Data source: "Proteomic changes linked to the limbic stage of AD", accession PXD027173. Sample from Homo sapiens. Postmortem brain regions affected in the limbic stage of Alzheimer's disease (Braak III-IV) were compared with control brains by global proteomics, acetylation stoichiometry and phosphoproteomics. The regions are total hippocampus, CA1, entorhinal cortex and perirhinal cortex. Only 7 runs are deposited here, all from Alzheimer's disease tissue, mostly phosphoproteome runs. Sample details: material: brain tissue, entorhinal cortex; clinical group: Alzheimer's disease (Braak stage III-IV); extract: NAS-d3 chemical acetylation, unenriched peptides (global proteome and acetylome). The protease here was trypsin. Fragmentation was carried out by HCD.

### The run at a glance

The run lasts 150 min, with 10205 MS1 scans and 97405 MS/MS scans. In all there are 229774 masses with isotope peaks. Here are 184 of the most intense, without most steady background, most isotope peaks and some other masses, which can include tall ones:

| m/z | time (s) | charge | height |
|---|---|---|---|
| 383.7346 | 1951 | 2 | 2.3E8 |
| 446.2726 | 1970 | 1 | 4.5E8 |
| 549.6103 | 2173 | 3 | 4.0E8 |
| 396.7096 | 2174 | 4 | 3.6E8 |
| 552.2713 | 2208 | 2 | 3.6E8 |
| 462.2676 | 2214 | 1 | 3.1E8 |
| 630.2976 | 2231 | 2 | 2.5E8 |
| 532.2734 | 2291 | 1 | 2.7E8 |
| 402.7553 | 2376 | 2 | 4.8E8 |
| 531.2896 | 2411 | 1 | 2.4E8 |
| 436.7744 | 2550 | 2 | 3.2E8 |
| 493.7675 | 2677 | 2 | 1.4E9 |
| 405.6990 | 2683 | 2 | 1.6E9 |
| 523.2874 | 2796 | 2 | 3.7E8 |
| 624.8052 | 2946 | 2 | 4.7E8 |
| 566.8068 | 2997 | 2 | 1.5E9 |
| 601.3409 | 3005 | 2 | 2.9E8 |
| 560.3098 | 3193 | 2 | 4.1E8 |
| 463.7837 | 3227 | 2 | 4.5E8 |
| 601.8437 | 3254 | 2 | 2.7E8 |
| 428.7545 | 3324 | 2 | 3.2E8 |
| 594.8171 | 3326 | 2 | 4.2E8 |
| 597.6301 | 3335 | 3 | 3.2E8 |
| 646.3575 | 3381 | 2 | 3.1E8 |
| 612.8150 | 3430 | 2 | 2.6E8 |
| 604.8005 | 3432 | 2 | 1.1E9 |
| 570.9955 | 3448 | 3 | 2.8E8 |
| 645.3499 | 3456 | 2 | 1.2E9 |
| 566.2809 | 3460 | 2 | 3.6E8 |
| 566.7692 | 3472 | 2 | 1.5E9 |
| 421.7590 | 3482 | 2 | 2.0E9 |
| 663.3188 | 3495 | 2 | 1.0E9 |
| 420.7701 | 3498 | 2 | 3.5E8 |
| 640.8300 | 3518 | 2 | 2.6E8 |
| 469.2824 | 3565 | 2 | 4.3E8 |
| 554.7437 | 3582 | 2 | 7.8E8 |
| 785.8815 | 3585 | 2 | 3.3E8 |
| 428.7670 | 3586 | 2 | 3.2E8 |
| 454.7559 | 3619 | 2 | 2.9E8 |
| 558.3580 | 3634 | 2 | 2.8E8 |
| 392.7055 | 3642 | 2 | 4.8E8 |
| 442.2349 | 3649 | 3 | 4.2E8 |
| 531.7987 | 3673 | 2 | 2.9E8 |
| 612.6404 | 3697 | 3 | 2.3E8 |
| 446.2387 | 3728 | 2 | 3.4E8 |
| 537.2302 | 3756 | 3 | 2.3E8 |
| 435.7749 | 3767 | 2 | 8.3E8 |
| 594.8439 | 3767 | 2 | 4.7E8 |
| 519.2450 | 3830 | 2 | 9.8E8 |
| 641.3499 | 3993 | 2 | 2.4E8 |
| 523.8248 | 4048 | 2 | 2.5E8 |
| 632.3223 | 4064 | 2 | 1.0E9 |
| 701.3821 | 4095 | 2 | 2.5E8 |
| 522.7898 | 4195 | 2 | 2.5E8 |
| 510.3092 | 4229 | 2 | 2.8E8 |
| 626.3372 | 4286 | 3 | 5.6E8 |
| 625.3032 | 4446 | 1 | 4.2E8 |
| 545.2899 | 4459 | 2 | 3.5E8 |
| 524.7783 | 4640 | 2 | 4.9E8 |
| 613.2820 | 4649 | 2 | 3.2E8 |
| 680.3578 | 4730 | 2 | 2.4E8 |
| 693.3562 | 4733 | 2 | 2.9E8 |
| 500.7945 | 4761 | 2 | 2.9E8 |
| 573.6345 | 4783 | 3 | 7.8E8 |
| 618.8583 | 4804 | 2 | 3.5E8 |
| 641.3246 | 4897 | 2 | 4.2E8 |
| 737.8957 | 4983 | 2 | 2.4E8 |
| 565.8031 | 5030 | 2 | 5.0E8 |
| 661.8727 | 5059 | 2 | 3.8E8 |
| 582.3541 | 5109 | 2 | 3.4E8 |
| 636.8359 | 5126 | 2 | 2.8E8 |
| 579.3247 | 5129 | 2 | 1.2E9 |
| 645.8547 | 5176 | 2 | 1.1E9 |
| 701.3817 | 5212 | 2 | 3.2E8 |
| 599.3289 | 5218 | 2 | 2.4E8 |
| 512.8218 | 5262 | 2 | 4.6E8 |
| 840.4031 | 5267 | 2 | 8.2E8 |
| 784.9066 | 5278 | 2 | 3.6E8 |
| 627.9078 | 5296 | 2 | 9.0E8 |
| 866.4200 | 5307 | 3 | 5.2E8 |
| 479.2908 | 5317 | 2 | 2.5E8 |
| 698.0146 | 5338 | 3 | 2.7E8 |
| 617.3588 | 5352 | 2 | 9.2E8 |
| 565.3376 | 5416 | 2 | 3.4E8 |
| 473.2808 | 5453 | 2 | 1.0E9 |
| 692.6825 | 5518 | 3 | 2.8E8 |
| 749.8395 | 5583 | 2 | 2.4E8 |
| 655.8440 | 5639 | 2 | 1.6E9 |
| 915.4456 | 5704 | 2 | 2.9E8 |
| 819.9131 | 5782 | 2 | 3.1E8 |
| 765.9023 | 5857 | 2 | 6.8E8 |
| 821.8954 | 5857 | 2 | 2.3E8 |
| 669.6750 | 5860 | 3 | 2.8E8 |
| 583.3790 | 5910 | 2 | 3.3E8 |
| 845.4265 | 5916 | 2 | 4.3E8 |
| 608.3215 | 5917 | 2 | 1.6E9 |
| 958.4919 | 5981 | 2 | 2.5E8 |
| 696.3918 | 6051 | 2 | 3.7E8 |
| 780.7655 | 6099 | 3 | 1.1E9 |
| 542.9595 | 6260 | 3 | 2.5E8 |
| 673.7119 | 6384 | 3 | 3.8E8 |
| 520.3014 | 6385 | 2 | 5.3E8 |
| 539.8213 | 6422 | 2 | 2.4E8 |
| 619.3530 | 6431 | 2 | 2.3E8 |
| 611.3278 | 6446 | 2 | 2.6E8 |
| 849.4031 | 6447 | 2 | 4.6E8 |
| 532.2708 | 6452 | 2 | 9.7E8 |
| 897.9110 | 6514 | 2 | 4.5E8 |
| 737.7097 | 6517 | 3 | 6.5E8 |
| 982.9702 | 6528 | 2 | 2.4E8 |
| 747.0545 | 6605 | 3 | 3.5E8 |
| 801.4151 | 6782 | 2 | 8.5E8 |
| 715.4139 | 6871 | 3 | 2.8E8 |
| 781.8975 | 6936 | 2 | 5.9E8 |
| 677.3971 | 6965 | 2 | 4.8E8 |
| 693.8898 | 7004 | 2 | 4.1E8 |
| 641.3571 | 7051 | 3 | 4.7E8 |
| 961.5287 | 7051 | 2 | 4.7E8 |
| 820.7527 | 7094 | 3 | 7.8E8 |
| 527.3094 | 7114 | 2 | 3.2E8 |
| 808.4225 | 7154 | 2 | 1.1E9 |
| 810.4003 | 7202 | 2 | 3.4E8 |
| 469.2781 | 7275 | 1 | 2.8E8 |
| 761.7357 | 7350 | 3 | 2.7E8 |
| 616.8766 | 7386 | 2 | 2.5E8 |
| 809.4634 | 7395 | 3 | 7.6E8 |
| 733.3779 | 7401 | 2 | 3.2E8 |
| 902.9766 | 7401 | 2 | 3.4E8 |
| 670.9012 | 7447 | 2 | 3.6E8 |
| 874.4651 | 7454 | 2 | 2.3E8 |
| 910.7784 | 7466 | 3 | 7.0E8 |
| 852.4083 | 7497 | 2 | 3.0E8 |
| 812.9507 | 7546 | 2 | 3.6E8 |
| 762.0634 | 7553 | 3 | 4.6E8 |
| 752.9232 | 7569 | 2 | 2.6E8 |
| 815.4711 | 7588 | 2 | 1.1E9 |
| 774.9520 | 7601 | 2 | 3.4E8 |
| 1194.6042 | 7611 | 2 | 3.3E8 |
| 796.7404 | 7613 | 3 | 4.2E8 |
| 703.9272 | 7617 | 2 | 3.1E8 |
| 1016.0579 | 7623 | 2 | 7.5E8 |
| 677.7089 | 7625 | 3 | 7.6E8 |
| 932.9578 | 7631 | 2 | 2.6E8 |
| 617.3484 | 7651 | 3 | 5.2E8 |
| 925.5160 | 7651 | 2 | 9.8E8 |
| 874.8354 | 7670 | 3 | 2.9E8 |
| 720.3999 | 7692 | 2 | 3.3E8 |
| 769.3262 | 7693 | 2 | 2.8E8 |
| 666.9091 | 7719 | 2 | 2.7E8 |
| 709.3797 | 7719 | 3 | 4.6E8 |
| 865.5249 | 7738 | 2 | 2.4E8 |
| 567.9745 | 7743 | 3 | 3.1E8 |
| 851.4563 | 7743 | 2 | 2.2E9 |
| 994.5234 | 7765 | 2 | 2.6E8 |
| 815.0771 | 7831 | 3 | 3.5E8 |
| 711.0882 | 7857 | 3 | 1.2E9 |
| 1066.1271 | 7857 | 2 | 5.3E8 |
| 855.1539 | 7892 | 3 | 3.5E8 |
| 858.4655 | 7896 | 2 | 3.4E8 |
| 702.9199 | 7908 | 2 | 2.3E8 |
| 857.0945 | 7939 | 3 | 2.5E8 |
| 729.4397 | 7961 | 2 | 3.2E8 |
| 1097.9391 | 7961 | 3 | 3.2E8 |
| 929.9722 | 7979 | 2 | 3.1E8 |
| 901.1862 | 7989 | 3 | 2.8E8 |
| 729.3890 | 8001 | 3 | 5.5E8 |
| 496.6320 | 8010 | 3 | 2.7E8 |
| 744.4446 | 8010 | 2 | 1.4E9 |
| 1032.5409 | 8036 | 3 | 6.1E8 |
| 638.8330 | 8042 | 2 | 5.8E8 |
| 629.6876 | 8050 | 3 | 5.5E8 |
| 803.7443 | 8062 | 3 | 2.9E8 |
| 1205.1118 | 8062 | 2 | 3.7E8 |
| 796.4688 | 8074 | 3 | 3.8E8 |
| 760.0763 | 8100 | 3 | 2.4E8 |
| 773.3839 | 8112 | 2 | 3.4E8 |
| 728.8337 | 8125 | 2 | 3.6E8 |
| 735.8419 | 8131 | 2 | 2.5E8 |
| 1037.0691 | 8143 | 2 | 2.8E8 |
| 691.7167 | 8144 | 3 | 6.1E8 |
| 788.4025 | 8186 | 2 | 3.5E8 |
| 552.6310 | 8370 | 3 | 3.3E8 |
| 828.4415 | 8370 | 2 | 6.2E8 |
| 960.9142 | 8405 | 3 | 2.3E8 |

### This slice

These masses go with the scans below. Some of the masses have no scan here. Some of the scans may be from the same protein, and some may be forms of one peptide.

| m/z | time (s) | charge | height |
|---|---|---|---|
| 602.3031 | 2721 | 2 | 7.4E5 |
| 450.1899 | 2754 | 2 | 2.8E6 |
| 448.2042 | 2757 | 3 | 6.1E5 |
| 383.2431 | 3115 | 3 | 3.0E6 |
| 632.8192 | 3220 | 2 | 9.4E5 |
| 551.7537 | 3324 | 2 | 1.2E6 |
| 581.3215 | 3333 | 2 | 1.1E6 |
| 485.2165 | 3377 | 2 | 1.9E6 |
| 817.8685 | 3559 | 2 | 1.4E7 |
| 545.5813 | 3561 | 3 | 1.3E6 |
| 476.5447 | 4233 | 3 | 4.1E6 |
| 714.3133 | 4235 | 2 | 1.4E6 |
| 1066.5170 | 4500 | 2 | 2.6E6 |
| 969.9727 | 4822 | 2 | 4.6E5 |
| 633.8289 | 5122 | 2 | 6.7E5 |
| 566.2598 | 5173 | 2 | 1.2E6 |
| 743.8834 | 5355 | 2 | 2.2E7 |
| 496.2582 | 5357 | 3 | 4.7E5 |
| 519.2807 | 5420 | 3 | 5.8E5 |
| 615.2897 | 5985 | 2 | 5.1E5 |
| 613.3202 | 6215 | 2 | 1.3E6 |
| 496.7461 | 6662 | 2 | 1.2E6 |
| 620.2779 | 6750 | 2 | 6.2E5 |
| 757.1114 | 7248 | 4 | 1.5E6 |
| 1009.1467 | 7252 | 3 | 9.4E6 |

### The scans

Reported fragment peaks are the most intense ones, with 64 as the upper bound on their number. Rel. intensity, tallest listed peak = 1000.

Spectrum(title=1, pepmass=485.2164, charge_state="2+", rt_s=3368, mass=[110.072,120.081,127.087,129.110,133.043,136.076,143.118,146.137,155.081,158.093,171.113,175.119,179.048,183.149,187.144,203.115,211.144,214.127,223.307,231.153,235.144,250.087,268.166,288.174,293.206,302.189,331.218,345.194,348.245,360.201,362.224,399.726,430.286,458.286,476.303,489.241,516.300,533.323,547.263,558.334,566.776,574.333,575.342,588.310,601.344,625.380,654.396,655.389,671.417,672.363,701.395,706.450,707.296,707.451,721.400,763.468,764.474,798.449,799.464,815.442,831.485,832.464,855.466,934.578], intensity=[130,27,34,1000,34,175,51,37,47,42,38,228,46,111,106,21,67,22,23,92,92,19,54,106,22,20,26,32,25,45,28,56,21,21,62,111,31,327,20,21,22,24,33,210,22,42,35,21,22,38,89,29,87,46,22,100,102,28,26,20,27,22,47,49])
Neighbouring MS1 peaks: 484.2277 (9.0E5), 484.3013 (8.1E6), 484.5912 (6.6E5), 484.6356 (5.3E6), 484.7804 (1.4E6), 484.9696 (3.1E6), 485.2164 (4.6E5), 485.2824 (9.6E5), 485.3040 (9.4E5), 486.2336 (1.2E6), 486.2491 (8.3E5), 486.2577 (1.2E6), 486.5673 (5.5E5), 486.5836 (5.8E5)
Call: YVC(cam)AWDR
How sure: low
Peak assignments:
133.043  imm(C(cam))
136.076  imm(Y)
158.093  y1-NH3
175.119  y1
235.144  a2
547.263  y4
707.296  y5

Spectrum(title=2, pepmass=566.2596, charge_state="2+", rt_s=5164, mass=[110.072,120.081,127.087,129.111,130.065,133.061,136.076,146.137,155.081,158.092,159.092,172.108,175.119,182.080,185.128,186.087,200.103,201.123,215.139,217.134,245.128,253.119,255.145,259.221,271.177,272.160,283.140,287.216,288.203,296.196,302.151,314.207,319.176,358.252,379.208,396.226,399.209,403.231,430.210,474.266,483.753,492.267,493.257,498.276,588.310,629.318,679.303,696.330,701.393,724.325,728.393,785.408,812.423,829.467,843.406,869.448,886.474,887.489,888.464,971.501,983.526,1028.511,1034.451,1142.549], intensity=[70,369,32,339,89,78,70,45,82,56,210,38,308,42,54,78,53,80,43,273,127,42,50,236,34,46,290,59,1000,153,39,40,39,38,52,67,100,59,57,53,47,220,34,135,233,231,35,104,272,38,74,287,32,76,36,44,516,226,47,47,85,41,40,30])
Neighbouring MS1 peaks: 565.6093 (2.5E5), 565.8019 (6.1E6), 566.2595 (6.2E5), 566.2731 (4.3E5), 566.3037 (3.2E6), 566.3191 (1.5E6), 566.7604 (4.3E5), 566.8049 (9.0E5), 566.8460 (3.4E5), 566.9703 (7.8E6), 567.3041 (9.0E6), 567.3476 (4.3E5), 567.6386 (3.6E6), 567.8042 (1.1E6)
Call: PFYTEDFGR
How sure: moderate
Peak assignments:
120.081  imm(F)
136.076  imm(Y)
158.092  y1-NH3
175.119  y1
217.134  a2
245.128  b2
379.208  y3
724.325  y6
1034.451  y8

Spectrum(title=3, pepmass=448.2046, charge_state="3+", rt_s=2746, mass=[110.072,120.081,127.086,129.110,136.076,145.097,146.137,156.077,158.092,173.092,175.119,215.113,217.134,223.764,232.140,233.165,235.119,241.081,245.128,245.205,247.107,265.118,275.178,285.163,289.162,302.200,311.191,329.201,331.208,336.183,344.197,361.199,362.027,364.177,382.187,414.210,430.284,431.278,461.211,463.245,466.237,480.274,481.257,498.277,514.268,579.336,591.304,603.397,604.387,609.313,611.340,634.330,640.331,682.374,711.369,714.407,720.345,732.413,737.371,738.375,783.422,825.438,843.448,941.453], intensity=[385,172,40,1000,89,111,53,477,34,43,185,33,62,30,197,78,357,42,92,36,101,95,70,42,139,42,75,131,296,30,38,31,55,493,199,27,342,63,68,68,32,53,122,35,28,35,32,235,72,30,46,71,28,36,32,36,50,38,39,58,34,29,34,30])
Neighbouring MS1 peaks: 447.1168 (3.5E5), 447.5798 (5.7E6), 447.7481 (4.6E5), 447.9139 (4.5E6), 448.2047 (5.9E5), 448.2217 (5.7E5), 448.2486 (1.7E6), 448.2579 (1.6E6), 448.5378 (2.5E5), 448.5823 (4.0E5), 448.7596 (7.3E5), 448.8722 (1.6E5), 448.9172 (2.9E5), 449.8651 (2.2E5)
Call: SC(cam)GPTEAAHWAR
How sure: low
Peak assignments:
110.072  imm(H)
158.092  y1-NH3
175.119  y1
640.331  y5
711.369  y6
941.453  y8

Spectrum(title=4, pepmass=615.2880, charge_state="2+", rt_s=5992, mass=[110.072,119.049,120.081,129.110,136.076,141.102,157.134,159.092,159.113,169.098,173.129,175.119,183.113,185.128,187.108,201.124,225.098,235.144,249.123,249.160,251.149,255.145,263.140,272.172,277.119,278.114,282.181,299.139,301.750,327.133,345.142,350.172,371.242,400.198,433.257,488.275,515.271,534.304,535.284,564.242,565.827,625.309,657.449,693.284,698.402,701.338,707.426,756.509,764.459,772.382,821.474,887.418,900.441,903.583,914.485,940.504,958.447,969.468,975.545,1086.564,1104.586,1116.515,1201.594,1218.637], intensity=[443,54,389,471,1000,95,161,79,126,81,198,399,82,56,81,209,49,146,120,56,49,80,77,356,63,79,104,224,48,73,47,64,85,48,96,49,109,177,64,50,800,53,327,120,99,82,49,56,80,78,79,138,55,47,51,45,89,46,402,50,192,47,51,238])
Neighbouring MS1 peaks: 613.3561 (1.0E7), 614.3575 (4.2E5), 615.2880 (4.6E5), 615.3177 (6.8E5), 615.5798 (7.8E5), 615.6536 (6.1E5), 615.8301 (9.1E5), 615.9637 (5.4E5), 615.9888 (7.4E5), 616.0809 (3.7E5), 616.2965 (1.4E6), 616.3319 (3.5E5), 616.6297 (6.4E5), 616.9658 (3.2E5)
Call: SSPAWADWGPR
How sure: moderate
Peak assignments:
159.092  imm(W)
175.119  y1
255.145  y2-NH3
272.172  y2
515.271  y4
701.338  y6
887.418  y7
958.447  y8

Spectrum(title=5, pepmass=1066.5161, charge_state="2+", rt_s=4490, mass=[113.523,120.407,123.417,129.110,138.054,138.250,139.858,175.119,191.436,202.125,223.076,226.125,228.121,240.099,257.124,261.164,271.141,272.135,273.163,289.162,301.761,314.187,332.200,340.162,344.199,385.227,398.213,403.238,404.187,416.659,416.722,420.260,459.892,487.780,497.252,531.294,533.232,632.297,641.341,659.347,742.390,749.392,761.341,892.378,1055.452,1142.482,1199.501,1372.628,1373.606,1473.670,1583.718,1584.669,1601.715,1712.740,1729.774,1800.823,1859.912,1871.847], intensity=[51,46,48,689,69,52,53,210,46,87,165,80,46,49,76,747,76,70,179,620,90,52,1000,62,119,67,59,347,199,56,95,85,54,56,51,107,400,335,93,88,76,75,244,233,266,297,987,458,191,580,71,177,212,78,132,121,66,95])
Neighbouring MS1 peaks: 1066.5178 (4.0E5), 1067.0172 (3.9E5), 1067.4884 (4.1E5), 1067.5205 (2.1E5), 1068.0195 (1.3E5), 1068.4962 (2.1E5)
Call: none found

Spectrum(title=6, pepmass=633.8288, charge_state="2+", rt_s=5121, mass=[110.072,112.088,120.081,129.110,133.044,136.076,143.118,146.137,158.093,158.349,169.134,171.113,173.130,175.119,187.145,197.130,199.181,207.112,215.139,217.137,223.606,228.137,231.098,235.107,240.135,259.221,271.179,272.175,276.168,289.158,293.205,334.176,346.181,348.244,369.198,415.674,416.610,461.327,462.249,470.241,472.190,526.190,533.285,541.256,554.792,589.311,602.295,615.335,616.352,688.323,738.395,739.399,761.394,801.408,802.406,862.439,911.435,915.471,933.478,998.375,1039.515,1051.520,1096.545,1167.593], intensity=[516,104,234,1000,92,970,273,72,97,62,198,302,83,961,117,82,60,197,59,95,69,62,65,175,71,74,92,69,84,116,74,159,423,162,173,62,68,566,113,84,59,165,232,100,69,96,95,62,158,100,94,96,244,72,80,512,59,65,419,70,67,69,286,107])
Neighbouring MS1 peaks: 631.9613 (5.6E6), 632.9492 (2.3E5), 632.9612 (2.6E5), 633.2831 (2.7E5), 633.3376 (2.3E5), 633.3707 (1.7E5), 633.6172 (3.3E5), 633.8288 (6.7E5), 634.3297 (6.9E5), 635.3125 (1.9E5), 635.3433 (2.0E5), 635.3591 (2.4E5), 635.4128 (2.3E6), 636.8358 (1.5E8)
Call: VAYATEVAWTR
How sure: very high
Peak assignments:
112.088  imm(R-NH3)
136.076  imm(Y)
143.118  a2
158.093  y1-NH3
171.113  b2
175.119  y1
207.112  internal AY-CO
231.098  internal TE
235.107  internal AY
276.168  y2
334.176  b3
462.249  y3
533.285  y4
761.394  y6
862.439  y7
915.471  y8-H2O
933.478  y8
1096.545  y9
1167.593  y10

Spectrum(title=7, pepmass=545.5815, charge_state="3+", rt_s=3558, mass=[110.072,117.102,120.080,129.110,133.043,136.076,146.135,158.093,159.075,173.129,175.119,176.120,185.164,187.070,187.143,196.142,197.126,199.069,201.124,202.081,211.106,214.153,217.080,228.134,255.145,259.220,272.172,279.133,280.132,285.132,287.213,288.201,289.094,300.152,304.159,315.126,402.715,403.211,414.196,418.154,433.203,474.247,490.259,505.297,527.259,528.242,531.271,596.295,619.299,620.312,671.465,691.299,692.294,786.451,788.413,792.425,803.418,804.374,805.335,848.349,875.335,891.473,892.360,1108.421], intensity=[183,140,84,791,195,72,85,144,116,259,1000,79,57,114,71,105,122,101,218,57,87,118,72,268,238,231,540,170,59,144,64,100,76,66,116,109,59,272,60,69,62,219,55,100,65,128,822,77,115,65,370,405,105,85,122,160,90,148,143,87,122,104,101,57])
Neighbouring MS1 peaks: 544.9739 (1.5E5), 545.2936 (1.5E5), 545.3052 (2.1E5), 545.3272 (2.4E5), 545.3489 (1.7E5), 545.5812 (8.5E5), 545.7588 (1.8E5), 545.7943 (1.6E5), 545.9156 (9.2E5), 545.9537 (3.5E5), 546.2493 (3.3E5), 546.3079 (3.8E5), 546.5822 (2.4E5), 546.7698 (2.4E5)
Call: VQGELSESNC(cam)GAMPR
How sure: very high
Peak assignments:
133.043  imm(C(cam))
158.093  y1-NH3
159.075  internal GE-CO
173.129  internal LS-CO
175.119  y1
176.120  y1 13C
187.070  internal GE
199.069  internal SE-H2O
201.124  internal LS
202.081  internal SN
211.106  b2-NH3
217.080  internal SE
228.134  b2
255.145  y2-NH3
272.172  y2
289.094  internal C(cam)GA
300.152  internal GEL
315.126  internal QGE
403.211  y3
414.196  b4
418.154  internal SESN
474.247  y4
531.271  y5
596.295  b6-H2O
691.299  y6
805.335  y7
875.335  y8-NH3
892.360  y8

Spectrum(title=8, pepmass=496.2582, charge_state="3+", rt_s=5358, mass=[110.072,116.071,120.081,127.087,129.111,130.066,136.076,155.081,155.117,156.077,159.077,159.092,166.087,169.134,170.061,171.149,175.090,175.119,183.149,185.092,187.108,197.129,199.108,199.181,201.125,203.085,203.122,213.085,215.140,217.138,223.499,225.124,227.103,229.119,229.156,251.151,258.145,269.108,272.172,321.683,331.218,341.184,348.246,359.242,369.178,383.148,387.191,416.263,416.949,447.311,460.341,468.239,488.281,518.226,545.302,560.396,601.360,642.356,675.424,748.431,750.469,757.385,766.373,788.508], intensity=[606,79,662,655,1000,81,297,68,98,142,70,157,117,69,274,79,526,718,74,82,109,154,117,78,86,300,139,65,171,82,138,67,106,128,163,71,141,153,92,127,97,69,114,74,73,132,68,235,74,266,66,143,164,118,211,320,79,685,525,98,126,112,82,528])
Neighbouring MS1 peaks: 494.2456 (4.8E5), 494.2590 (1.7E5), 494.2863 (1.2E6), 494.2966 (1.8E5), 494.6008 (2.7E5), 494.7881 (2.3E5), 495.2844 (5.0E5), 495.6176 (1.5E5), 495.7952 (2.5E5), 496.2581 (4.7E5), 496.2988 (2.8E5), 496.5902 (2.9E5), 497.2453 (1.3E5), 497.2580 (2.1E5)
Call: VMETGVIDPEIQR
How sure: very high
Peak assignments:
175.119  y1
203.122  a2
321.683  y5++
416.263  y3
518.226  b5
545.302  y4
642.356  y5
757.385  y6

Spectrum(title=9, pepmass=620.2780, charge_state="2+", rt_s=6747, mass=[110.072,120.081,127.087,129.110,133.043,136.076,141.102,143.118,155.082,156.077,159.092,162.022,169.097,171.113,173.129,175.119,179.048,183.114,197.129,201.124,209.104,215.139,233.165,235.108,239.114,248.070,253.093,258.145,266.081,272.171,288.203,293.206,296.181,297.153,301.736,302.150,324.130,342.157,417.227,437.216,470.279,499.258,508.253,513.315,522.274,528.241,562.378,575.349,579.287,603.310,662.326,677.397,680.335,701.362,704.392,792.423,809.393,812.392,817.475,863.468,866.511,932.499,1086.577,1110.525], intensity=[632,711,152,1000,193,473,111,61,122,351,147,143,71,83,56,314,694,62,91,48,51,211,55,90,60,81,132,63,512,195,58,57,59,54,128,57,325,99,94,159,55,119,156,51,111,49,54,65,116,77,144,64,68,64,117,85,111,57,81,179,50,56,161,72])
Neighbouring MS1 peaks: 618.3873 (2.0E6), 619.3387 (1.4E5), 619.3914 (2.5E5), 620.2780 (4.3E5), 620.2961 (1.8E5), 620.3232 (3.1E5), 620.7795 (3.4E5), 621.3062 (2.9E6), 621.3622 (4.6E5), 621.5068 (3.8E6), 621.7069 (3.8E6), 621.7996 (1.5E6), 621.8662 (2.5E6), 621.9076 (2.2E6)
Call: DHAIAATFFSC(cam)
How sure: very high
Peak assignments:
110.072  imm(H)
120.081  imm(F)
133.043  imm(C(cam))
179.048  y1
248.070  y2-H2O
253.093  b2
266.081  y2
324.130  b3
437.216  b4
508.253  b5
579.287  b6
662.326  b7-H2O
680.335  b7
809.393  b8-H2O

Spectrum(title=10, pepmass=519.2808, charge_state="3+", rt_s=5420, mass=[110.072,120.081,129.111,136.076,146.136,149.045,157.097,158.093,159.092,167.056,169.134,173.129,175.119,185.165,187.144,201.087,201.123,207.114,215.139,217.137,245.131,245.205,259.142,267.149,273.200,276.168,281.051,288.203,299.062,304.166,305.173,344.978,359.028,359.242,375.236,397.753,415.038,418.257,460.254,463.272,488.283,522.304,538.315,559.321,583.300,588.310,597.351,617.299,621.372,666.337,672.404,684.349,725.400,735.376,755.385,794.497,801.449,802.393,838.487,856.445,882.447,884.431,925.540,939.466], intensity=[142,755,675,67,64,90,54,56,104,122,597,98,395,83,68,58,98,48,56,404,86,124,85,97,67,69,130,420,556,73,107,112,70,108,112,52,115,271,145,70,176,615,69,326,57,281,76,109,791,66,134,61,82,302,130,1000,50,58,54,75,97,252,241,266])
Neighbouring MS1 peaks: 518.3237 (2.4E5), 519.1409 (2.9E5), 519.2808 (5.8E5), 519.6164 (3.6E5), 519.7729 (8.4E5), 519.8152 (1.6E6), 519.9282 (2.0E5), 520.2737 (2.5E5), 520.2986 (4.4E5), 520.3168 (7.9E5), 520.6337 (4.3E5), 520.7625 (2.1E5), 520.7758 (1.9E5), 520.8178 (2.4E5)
Call: TPRPMTAELAEALR
How sure: very high
Peak assignments:
158.093  y1-NH3
175.119  y1
288.203  y2
359.242  y3
488.283  y4
559.321  y5
583.300  b5
666.337  b6-H2O
672.404  y6
684.349  b6
755.385  b7
801.449  y7
884.431  b8

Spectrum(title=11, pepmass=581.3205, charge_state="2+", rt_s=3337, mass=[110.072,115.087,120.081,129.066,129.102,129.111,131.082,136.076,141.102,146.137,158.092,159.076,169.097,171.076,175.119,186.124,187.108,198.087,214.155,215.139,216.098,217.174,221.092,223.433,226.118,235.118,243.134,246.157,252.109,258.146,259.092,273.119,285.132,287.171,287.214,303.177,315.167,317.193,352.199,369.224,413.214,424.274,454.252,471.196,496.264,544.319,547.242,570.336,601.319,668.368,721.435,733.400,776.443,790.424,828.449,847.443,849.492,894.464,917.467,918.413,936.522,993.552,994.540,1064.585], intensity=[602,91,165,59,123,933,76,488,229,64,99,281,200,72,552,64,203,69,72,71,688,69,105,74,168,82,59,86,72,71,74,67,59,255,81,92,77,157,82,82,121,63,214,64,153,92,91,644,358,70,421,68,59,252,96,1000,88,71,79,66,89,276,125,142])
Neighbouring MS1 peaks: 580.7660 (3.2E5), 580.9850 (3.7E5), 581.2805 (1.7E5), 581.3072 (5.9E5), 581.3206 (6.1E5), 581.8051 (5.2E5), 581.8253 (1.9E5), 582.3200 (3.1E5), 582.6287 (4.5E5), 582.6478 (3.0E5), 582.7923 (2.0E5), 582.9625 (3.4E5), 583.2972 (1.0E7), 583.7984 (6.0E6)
Call: PAGSGAPALAPPR
How sure: high
Peak assignments:
141.102  a2
158.092  y1-NH3
169.097  b2
175.119  y1
198.087  internal AGS-H2O
216.098  internal AGS
226.118  b3
273.119  internal AGSG
352.199  y3-NH3
369.224  y3
721.435  y7
849.492  y9
936.522  y10
993.552  y11
1064.585  y12

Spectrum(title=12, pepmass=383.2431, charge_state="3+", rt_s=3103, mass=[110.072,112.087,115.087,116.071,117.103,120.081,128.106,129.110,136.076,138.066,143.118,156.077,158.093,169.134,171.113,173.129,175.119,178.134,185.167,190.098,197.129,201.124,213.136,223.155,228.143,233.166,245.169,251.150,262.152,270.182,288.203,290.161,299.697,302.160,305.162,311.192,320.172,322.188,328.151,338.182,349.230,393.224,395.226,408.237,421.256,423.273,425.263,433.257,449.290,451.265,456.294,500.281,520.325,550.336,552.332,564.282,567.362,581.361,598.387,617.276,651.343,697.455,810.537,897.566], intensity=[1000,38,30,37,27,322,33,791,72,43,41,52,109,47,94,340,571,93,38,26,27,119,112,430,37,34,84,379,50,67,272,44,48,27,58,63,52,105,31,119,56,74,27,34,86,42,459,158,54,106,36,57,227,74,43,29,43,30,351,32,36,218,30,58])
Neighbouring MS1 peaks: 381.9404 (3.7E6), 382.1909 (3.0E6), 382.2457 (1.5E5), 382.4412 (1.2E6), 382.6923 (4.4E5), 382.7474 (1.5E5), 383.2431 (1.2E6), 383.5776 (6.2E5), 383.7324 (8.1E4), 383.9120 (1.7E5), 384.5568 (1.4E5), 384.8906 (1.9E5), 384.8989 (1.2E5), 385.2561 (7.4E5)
Call: HILSVLPQIK
How sure: very low
Next best: HISLVLPQIK - very low
The peaks leave doubt about the order of one residue pair.
Peak assignments for the first candidate:
110.072  imm(H)
223.155  a2
251.150  b2
299.697  y5++
349.230  y6++
433.257  b4-H2O
449.290  y8++
451.265  b4
550.336  b5
581.361  y5-NH3
598.387  y5
697.455  y6
897.566  y8

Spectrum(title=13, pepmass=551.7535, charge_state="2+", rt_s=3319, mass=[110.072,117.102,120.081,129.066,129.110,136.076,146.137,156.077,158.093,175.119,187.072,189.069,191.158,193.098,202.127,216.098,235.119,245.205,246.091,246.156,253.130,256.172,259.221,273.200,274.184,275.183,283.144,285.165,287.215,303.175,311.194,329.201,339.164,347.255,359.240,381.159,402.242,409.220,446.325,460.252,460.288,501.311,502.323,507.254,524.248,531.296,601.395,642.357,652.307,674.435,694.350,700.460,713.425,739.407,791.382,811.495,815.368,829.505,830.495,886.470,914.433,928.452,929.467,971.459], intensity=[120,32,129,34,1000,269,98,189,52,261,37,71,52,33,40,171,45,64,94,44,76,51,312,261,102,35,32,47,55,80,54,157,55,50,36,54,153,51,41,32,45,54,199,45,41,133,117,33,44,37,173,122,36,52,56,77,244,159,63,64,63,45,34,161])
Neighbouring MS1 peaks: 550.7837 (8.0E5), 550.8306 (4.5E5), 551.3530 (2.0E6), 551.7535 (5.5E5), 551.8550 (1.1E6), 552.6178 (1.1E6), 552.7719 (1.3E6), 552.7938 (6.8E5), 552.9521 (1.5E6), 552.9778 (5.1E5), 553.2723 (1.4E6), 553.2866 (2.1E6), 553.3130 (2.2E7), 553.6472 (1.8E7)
Call: MGGYYAGEVR
How sure: very high
Peak assignments:
136.076  imm(Y)
158.093  y1-NH3
175.119  y1
189.069  b2
246.091  b3
274.184  y2
339.164  y6-NH3++
460.252  y4
531.296  y5
694.350  y6
914.433  y8
971.459  y9

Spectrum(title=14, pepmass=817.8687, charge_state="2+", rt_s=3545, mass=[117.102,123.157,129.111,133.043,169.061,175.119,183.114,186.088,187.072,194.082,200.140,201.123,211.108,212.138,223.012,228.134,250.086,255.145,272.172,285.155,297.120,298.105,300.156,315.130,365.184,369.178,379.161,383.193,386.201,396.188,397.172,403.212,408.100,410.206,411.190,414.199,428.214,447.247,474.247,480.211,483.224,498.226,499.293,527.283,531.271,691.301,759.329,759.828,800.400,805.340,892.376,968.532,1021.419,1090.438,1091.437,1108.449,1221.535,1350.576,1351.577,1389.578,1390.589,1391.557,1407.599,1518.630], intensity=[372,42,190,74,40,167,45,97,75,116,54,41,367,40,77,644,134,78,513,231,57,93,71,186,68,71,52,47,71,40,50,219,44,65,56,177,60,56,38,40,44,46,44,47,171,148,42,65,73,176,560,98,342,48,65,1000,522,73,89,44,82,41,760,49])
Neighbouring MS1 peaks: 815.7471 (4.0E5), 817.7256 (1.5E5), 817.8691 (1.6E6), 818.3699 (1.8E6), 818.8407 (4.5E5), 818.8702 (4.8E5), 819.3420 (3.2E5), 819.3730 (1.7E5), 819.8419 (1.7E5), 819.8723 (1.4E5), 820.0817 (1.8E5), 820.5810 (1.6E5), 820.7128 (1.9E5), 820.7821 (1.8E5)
Same neutral mass as scan 7, at another charge and at about the same time. Recurring here: that scan's y1, y2, y3, y4, y5, y6, y7 and y8.
Call: VQGELSESNC(cam)GAMPR
How sure: very high
Peak assignments:
133.043  imm(C(cam))
169.061  internal GE-H2O
175.119  y1
183.114  internal LS-H2O
186.088  internal QG
187.072  internal GE
200.140  a2
201.123  internal LS
211.108  b2-NH3
228.134  b2
255.145  y2-NH3
272.172  y2
285.155  b3
297.120  internal QGE-H2O
300.156  internal GEL
315.130  internal QGE
386.201  a4
396.188  b4-H2O
397.172  b4-NH3
403.212  y3
414.199  b4
428.214  internal QGEL
474.247  y4
527.283  b5
531.271  y5
691.301  y6
759.329  y14-H2O++
759.828  y14-H2O++ 13C
805.340  y7
892.376  y8
1021.419  y9
1090.438  y10-H2O
1091.437  y10-H2O 13C
1108.449  y10
1221.535  y11
1350.576  y12
1351.577  y12 13C
1389.578  y13-H2O
1407.599  y13
1518.630  y14-NH3

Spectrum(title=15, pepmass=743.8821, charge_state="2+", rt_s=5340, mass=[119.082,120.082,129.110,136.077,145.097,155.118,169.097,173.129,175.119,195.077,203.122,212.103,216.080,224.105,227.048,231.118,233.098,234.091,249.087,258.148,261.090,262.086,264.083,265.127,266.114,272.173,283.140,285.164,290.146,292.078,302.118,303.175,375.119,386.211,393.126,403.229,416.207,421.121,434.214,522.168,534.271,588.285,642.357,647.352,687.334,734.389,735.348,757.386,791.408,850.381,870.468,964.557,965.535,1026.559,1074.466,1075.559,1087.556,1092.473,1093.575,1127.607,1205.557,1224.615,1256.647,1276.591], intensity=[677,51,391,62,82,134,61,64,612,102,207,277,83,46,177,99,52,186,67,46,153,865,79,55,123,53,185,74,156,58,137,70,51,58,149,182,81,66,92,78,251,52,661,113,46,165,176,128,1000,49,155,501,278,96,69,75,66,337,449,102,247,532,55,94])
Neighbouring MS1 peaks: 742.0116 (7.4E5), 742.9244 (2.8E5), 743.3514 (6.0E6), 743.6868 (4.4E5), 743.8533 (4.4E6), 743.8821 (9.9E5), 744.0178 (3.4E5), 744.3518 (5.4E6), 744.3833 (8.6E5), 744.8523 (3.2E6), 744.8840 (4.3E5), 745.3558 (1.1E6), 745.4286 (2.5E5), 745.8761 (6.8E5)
The same neutral mass as scan 8, at another charge and at about the same time. Shared peaks include that scan's y1, y5 and y6.
Call: VMETGVIDPEIQR
How sure: very high
Peak assignments:
175.119  y1
203.122  a2
231.118  b2
303.175  y2
642.357  y5
757.386  y6
870.468  y7
1026.559  y9
1127.607  y10
1256.647  y11
Probable second peptide in the scan: NPAIQNDFSYYR (2+, m/z 744.35): b2 212.103, b3 283.140, y5 735.348, y8 1092.473, y9 1205.557, y10 1276.591

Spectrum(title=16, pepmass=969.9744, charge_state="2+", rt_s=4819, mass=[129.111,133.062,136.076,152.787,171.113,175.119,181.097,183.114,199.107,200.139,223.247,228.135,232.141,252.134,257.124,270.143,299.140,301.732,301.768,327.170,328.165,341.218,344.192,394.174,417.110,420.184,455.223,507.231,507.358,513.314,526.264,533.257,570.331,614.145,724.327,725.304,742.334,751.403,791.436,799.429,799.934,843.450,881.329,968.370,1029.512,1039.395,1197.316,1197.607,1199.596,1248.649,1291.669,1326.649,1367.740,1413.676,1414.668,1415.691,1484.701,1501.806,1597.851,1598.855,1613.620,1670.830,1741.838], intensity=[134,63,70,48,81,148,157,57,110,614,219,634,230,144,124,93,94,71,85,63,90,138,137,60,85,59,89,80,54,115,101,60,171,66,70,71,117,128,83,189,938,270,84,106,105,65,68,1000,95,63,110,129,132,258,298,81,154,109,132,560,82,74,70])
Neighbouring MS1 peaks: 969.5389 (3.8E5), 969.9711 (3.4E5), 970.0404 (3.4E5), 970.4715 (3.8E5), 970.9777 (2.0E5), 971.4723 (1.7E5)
Call: PTAGQASEPAADC(cam)LGPQLR
How sure: very high
Peak assignments:
171.113  a2
175.119  y1
181.097  b2-H2O
199.107  b2
252.134  b3-H2O
257.124  internal AGQ
270.143  b3
327.170  b4
455.223  b5
513.314  y4
526.264  b6
570.331  y5
724.327  b8-H2O
725.304  b8-NH3
742.334  b8
843.450  y7
1029.512  y9
1197.607  y11
1326.649  y12
1413.676  y13
1414.668  y13 13C
1484.701  y14

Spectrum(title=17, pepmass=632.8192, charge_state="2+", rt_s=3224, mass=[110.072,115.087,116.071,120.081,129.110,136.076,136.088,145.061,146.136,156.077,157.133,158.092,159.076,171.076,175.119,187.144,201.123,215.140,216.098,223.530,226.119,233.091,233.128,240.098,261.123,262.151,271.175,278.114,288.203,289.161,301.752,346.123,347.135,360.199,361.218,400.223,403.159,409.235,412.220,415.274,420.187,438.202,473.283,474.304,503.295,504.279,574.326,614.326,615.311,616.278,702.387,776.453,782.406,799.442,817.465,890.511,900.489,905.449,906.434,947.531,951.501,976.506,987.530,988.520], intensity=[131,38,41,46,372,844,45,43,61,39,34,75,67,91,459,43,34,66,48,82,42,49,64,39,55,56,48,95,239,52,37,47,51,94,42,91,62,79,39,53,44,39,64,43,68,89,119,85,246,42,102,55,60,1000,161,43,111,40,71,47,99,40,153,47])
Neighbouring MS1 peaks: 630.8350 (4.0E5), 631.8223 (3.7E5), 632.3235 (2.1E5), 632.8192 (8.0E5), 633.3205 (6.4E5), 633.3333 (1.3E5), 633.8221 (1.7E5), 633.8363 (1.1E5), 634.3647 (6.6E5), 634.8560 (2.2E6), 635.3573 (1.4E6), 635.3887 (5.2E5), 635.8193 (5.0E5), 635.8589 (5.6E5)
Call: GGYSTPQTLANR
How sure: very high
Peak assignments:
136.076  imm(Y)
158.092  y1-NH3
175.119  y1
187.144  internal TL-CO
215.140  internal TL
226.119  internal PQ
278.114  b3
289.161  y2
347.135  b4-H2O
360.199  y3
400.223  y7++
473.283  y4
574.326  y5
702.387  y6
782.406  y7-NH3
799.442  y7
900.489  y8
905.449  b9
987.530  y9

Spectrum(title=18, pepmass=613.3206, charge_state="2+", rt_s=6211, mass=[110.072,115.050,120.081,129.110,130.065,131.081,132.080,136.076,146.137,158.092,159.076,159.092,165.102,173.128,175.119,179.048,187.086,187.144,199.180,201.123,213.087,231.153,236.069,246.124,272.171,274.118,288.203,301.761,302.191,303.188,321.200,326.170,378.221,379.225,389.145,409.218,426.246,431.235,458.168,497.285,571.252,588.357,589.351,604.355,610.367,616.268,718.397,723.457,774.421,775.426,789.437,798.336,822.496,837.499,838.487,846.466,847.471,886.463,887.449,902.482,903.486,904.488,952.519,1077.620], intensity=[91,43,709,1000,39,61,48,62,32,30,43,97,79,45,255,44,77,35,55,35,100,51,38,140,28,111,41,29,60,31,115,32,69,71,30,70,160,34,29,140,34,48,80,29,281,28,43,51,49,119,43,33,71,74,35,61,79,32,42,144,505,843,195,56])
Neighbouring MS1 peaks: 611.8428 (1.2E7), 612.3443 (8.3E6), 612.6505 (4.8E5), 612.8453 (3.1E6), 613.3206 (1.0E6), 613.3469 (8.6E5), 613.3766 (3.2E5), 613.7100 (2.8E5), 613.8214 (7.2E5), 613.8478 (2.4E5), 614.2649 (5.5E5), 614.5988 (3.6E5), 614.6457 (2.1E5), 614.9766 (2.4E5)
Call: SWDNILAPGPR
How sure: very high
Peak assignments:
158.092  y1-NH3
159.092  imm(W)
175.119  y1
246.124  a2
272.171  y2
274.118  b2
389.145  b3
409.218  y4-NH3
426.246  y4
497.285  y5
610.367  y6
616.268  b5
723.457  y7
837.499  y8
952.519  y9

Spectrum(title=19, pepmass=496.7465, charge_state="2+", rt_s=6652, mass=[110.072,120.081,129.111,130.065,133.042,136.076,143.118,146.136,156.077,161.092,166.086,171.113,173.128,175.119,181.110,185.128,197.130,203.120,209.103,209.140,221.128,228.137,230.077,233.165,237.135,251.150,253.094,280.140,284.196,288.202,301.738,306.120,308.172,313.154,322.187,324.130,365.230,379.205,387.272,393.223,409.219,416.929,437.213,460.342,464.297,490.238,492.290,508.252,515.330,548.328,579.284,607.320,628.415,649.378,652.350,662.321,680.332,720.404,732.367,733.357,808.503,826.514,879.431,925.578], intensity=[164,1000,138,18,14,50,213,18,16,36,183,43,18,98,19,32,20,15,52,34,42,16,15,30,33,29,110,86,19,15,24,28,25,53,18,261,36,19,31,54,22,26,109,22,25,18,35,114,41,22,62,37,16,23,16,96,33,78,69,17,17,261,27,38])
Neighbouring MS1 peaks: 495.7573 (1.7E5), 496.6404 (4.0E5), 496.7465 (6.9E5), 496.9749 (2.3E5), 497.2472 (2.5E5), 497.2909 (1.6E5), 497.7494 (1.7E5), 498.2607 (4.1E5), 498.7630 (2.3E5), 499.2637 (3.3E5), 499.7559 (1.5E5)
Relative to scan 9, this peptide measures about 247.06 Da lighter. Shared peaks include that scan's b2, b3, b4, b5, b6 and b7.
Call: DHAIAATFF
How sure: very high
Peak assignments:
110.072  imm(H)
120.081  imm(F)
166.086  y1
181.110  internal HA-CO
185.128  internal AI
209.103  internal HA
253.094  b2
306.120  b3-H2O
313.154  y2
322.187  internal HAI
324.130  b3
393.223  internal HAIA
409.219  a4
437.213  b4
490.238  b5-H2O
508.252  b5
579.284  b6
662.321  b7-H2O
680.332  b7

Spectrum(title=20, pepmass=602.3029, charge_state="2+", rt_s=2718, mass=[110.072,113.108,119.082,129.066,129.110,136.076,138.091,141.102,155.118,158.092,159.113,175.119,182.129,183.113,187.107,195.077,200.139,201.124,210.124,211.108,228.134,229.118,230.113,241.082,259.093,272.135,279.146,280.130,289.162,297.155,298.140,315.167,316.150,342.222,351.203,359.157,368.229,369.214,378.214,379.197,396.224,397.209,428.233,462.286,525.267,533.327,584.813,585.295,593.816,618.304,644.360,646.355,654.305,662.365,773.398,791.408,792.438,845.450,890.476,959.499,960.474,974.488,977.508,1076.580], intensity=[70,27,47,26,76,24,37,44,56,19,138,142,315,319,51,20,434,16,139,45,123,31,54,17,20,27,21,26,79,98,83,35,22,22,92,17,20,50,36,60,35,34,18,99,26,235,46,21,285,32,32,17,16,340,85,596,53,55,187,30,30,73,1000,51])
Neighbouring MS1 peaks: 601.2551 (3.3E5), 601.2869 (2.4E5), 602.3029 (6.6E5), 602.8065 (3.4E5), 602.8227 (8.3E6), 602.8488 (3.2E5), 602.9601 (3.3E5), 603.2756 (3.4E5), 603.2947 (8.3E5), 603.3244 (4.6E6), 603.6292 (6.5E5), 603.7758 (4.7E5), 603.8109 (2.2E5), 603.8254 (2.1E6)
Call: TQEAGALGVSDR
How sure: very low
Peak assignments:
158.092  y1-NH3
175.119  y1
230.113  b2
272.135  y2-H2O
315.167  y6-NH3++
359.157  b3
379.197  y8-NH3++
646.355  y6
654.305  b7-NH3
845.450  y9
974.488  y10

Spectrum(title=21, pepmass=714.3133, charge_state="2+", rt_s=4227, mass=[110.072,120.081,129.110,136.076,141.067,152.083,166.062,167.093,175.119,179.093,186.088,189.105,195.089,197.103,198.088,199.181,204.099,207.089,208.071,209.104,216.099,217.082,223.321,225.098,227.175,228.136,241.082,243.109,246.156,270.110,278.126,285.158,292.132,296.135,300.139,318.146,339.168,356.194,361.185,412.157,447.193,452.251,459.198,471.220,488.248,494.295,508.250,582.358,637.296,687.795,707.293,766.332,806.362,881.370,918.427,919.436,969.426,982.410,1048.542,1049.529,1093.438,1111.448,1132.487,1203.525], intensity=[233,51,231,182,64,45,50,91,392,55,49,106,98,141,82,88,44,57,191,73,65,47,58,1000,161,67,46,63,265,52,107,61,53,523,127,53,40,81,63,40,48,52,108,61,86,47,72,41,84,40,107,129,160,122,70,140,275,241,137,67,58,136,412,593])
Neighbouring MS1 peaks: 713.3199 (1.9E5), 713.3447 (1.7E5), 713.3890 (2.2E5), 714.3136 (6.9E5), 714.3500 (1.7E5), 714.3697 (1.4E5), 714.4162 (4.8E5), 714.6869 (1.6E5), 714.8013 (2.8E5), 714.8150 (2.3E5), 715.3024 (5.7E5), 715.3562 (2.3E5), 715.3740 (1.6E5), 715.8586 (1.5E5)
Call: SHAYYVC(cam)AWDR
How sure: very high
Peak assignments:
110.072  imm(H)
136.076  imm(Y)
175.119  y1
197.103  a2
207.089  b2-H2O
209.104  internal HA
225.098  b2
278.126  b3-H2O
296.135  b3
459.198  b4
707.293  y5
806.362  y6
881.370  b7
969.426  y7
1132.487  y8
1203.525  y9

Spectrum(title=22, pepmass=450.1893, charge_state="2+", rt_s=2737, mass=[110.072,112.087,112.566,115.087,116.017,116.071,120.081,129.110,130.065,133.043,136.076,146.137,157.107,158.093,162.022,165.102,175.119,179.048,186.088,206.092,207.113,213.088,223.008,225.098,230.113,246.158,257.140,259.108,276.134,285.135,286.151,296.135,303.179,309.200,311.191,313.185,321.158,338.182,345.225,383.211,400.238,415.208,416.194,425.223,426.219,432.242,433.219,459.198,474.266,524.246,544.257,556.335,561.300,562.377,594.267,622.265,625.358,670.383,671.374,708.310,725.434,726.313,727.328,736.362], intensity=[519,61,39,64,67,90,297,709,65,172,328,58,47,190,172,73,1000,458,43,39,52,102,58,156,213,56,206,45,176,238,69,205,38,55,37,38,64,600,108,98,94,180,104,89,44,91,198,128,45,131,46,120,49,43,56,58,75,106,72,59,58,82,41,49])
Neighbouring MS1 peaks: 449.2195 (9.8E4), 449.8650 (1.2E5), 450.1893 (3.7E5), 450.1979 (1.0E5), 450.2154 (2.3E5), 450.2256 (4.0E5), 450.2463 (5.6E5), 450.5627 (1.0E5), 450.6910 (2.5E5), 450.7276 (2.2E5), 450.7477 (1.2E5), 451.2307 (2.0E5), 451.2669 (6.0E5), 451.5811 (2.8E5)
Relative to scan 21, this peptide measures about 528.25 Da lighter. The peaks in common include that scan's b2, b3 and b4. Moved by the same mass: that scan's y5 to 179.048 (y1 here).
Call: SHAYYVC(cam)
How sure: moderate
Peak assignments:
110.072  imm(H)
133.043  imm(C(cam))
136.076  imm(Y)
179.048  y1
225.098  b2
296.135  b3
459.198  b4
594.267  a5
622.265  b5

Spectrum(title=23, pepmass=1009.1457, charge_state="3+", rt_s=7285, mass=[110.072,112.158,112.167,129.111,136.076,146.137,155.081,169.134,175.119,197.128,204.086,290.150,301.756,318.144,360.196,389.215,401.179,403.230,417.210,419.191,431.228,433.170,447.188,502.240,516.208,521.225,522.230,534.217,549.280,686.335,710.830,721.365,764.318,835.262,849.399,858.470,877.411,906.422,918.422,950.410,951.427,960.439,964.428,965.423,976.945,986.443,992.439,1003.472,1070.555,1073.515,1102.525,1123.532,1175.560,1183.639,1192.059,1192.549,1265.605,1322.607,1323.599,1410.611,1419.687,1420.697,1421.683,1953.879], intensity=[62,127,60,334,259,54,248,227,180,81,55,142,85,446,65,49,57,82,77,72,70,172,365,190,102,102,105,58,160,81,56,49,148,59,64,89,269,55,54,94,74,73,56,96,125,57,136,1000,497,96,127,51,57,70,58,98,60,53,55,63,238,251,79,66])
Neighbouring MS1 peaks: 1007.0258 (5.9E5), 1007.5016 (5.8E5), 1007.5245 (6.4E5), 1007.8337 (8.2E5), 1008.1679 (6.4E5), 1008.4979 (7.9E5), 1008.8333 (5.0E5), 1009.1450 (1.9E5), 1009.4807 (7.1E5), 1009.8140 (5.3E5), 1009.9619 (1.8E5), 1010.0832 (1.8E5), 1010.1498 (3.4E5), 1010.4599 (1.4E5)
Call: PVPGYEPGYIPGYDTPGYVPGYHGPGYR
How sure: very high
Peak assignments:
110.072  imm(H)
136.076  imm(Y)
169.134  a2
175.119  y1
197.128  b2
318.144  internal PGY
417.210  internal VPGY
419.191  internal TPGY
431.228  internal PGYI
433.170  internal PGYD
447.188  internal PGYE
502.240  y9++
534.217  internal PGYDT
549.280  y5
686.335  y6
849.399  y7
906.422  y8
960.439  b9
976.945  y18++
986.443  y9-NH3
1003.472  y9
1073.515  b10
1102.525  y10
1192.059  y22++
1265.605  y11
1322.607  y12
1419.687  y13
1420.697  y13 13C

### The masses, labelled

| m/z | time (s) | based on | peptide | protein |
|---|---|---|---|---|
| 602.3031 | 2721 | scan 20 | TQEAGALGVSDR (only a guess) | SYNM, if the peptide is right |
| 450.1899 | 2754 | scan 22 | SHAYYVC(cam) (uncertain) | MYADM, if the peptide is right |
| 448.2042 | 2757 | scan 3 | SC(cam)GPTEAAHWAR (only a guess) | AJM1, if the peptide is right |
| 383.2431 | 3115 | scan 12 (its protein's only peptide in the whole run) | HILSVLPQIK (only a guess) | DEFB129, if the peptide is right (rests on one peptide) |
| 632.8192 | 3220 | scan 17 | GGYSTPQTLANR | KCNMA1 |
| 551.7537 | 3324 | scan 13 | MGGYYAGEVR | AJM1 |
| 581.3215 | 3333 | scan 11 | PAGSGAPALAPPR | AJM1 |
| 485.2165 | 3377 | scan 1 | YVC(cam)AWDR (uncertain) | MYADM, if the peptide is right |
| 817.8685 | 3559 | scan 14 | VQGELSESNC(cam)GAMPR | CNTNAP1 |
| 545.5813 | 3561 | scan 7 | VQGELSESNC(cam)GAMPR | CNTNAP1 |
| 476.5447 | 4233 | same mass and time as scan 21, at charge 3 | SHAYYVC(cam)AWDR | MYADM |
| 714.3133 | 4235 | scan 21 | SHAYYVC(cam)AWDR | MYADM |
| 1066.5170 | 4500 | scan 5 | unknown | - |
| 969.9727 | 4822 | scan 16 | PTAGQASEPAADC(cam)LGPQLR | AJM1 |
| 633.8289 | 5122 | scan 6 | VAYATEVAWTR | MYADM |
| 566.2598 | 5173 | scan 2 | PFYTEDFGR (uncertain) | AJM1, if the peptide is right |
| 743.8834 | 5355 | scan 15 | VMETGVIDPEIQR | CNTNAP1 |
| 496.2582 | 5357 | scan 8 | VMETGVIDPEIQR | CNTNAP1 |
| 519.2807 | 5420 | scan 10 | TPRPMTAELAEALR | CNTNAP1 |
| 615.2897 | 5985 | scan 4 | SSPAWADWGPR (uncertain) | AJM1, if the peptide is right |
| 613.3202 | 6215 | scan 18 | SWDNILAPGPR | AJM1 |
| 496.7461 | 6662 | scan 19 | DHAIAATFF | MYADM |
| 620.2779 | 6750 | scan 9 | DHAIAATFFSC(cam) | MYADM |
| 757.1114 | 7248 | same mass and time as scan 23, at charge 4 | PVPGYEPGYIPGYDTPGYVPGYHGPGYR | CNTNAP1 |
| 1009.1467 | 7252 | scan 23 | PVPGYEPGYIPGYDTPGYVPGYHGPGYR | CNTNAP1 |

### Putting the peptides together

- Scans 6, 9, 19 and 21: 4 peptides of Myeloid-associated differentiation marker (MYADM, Q96S97). These scans cover residues 135-145, 149-159 and 282-292 of its 322 residues. Scans 1 and 22 may belong here too.
- Scans 7, 8, 10, 14, 15 and 23: 4 peptides of Contactin-associated protein 1 (CNTNAP1, P78357). These scans cover residues 1031-1058, 1188-1200 and 1227-1255 of its 1384 residues.
- Scans 11, 13, 16 and 18: 4 peptides of Apical junction component 1 homolog (AJM1, C9J069). These scans cover residues 323-332, 448-458, 593-611 and 618-630 of its 976 residues. Scans 2, 3 and 4 may belong here too.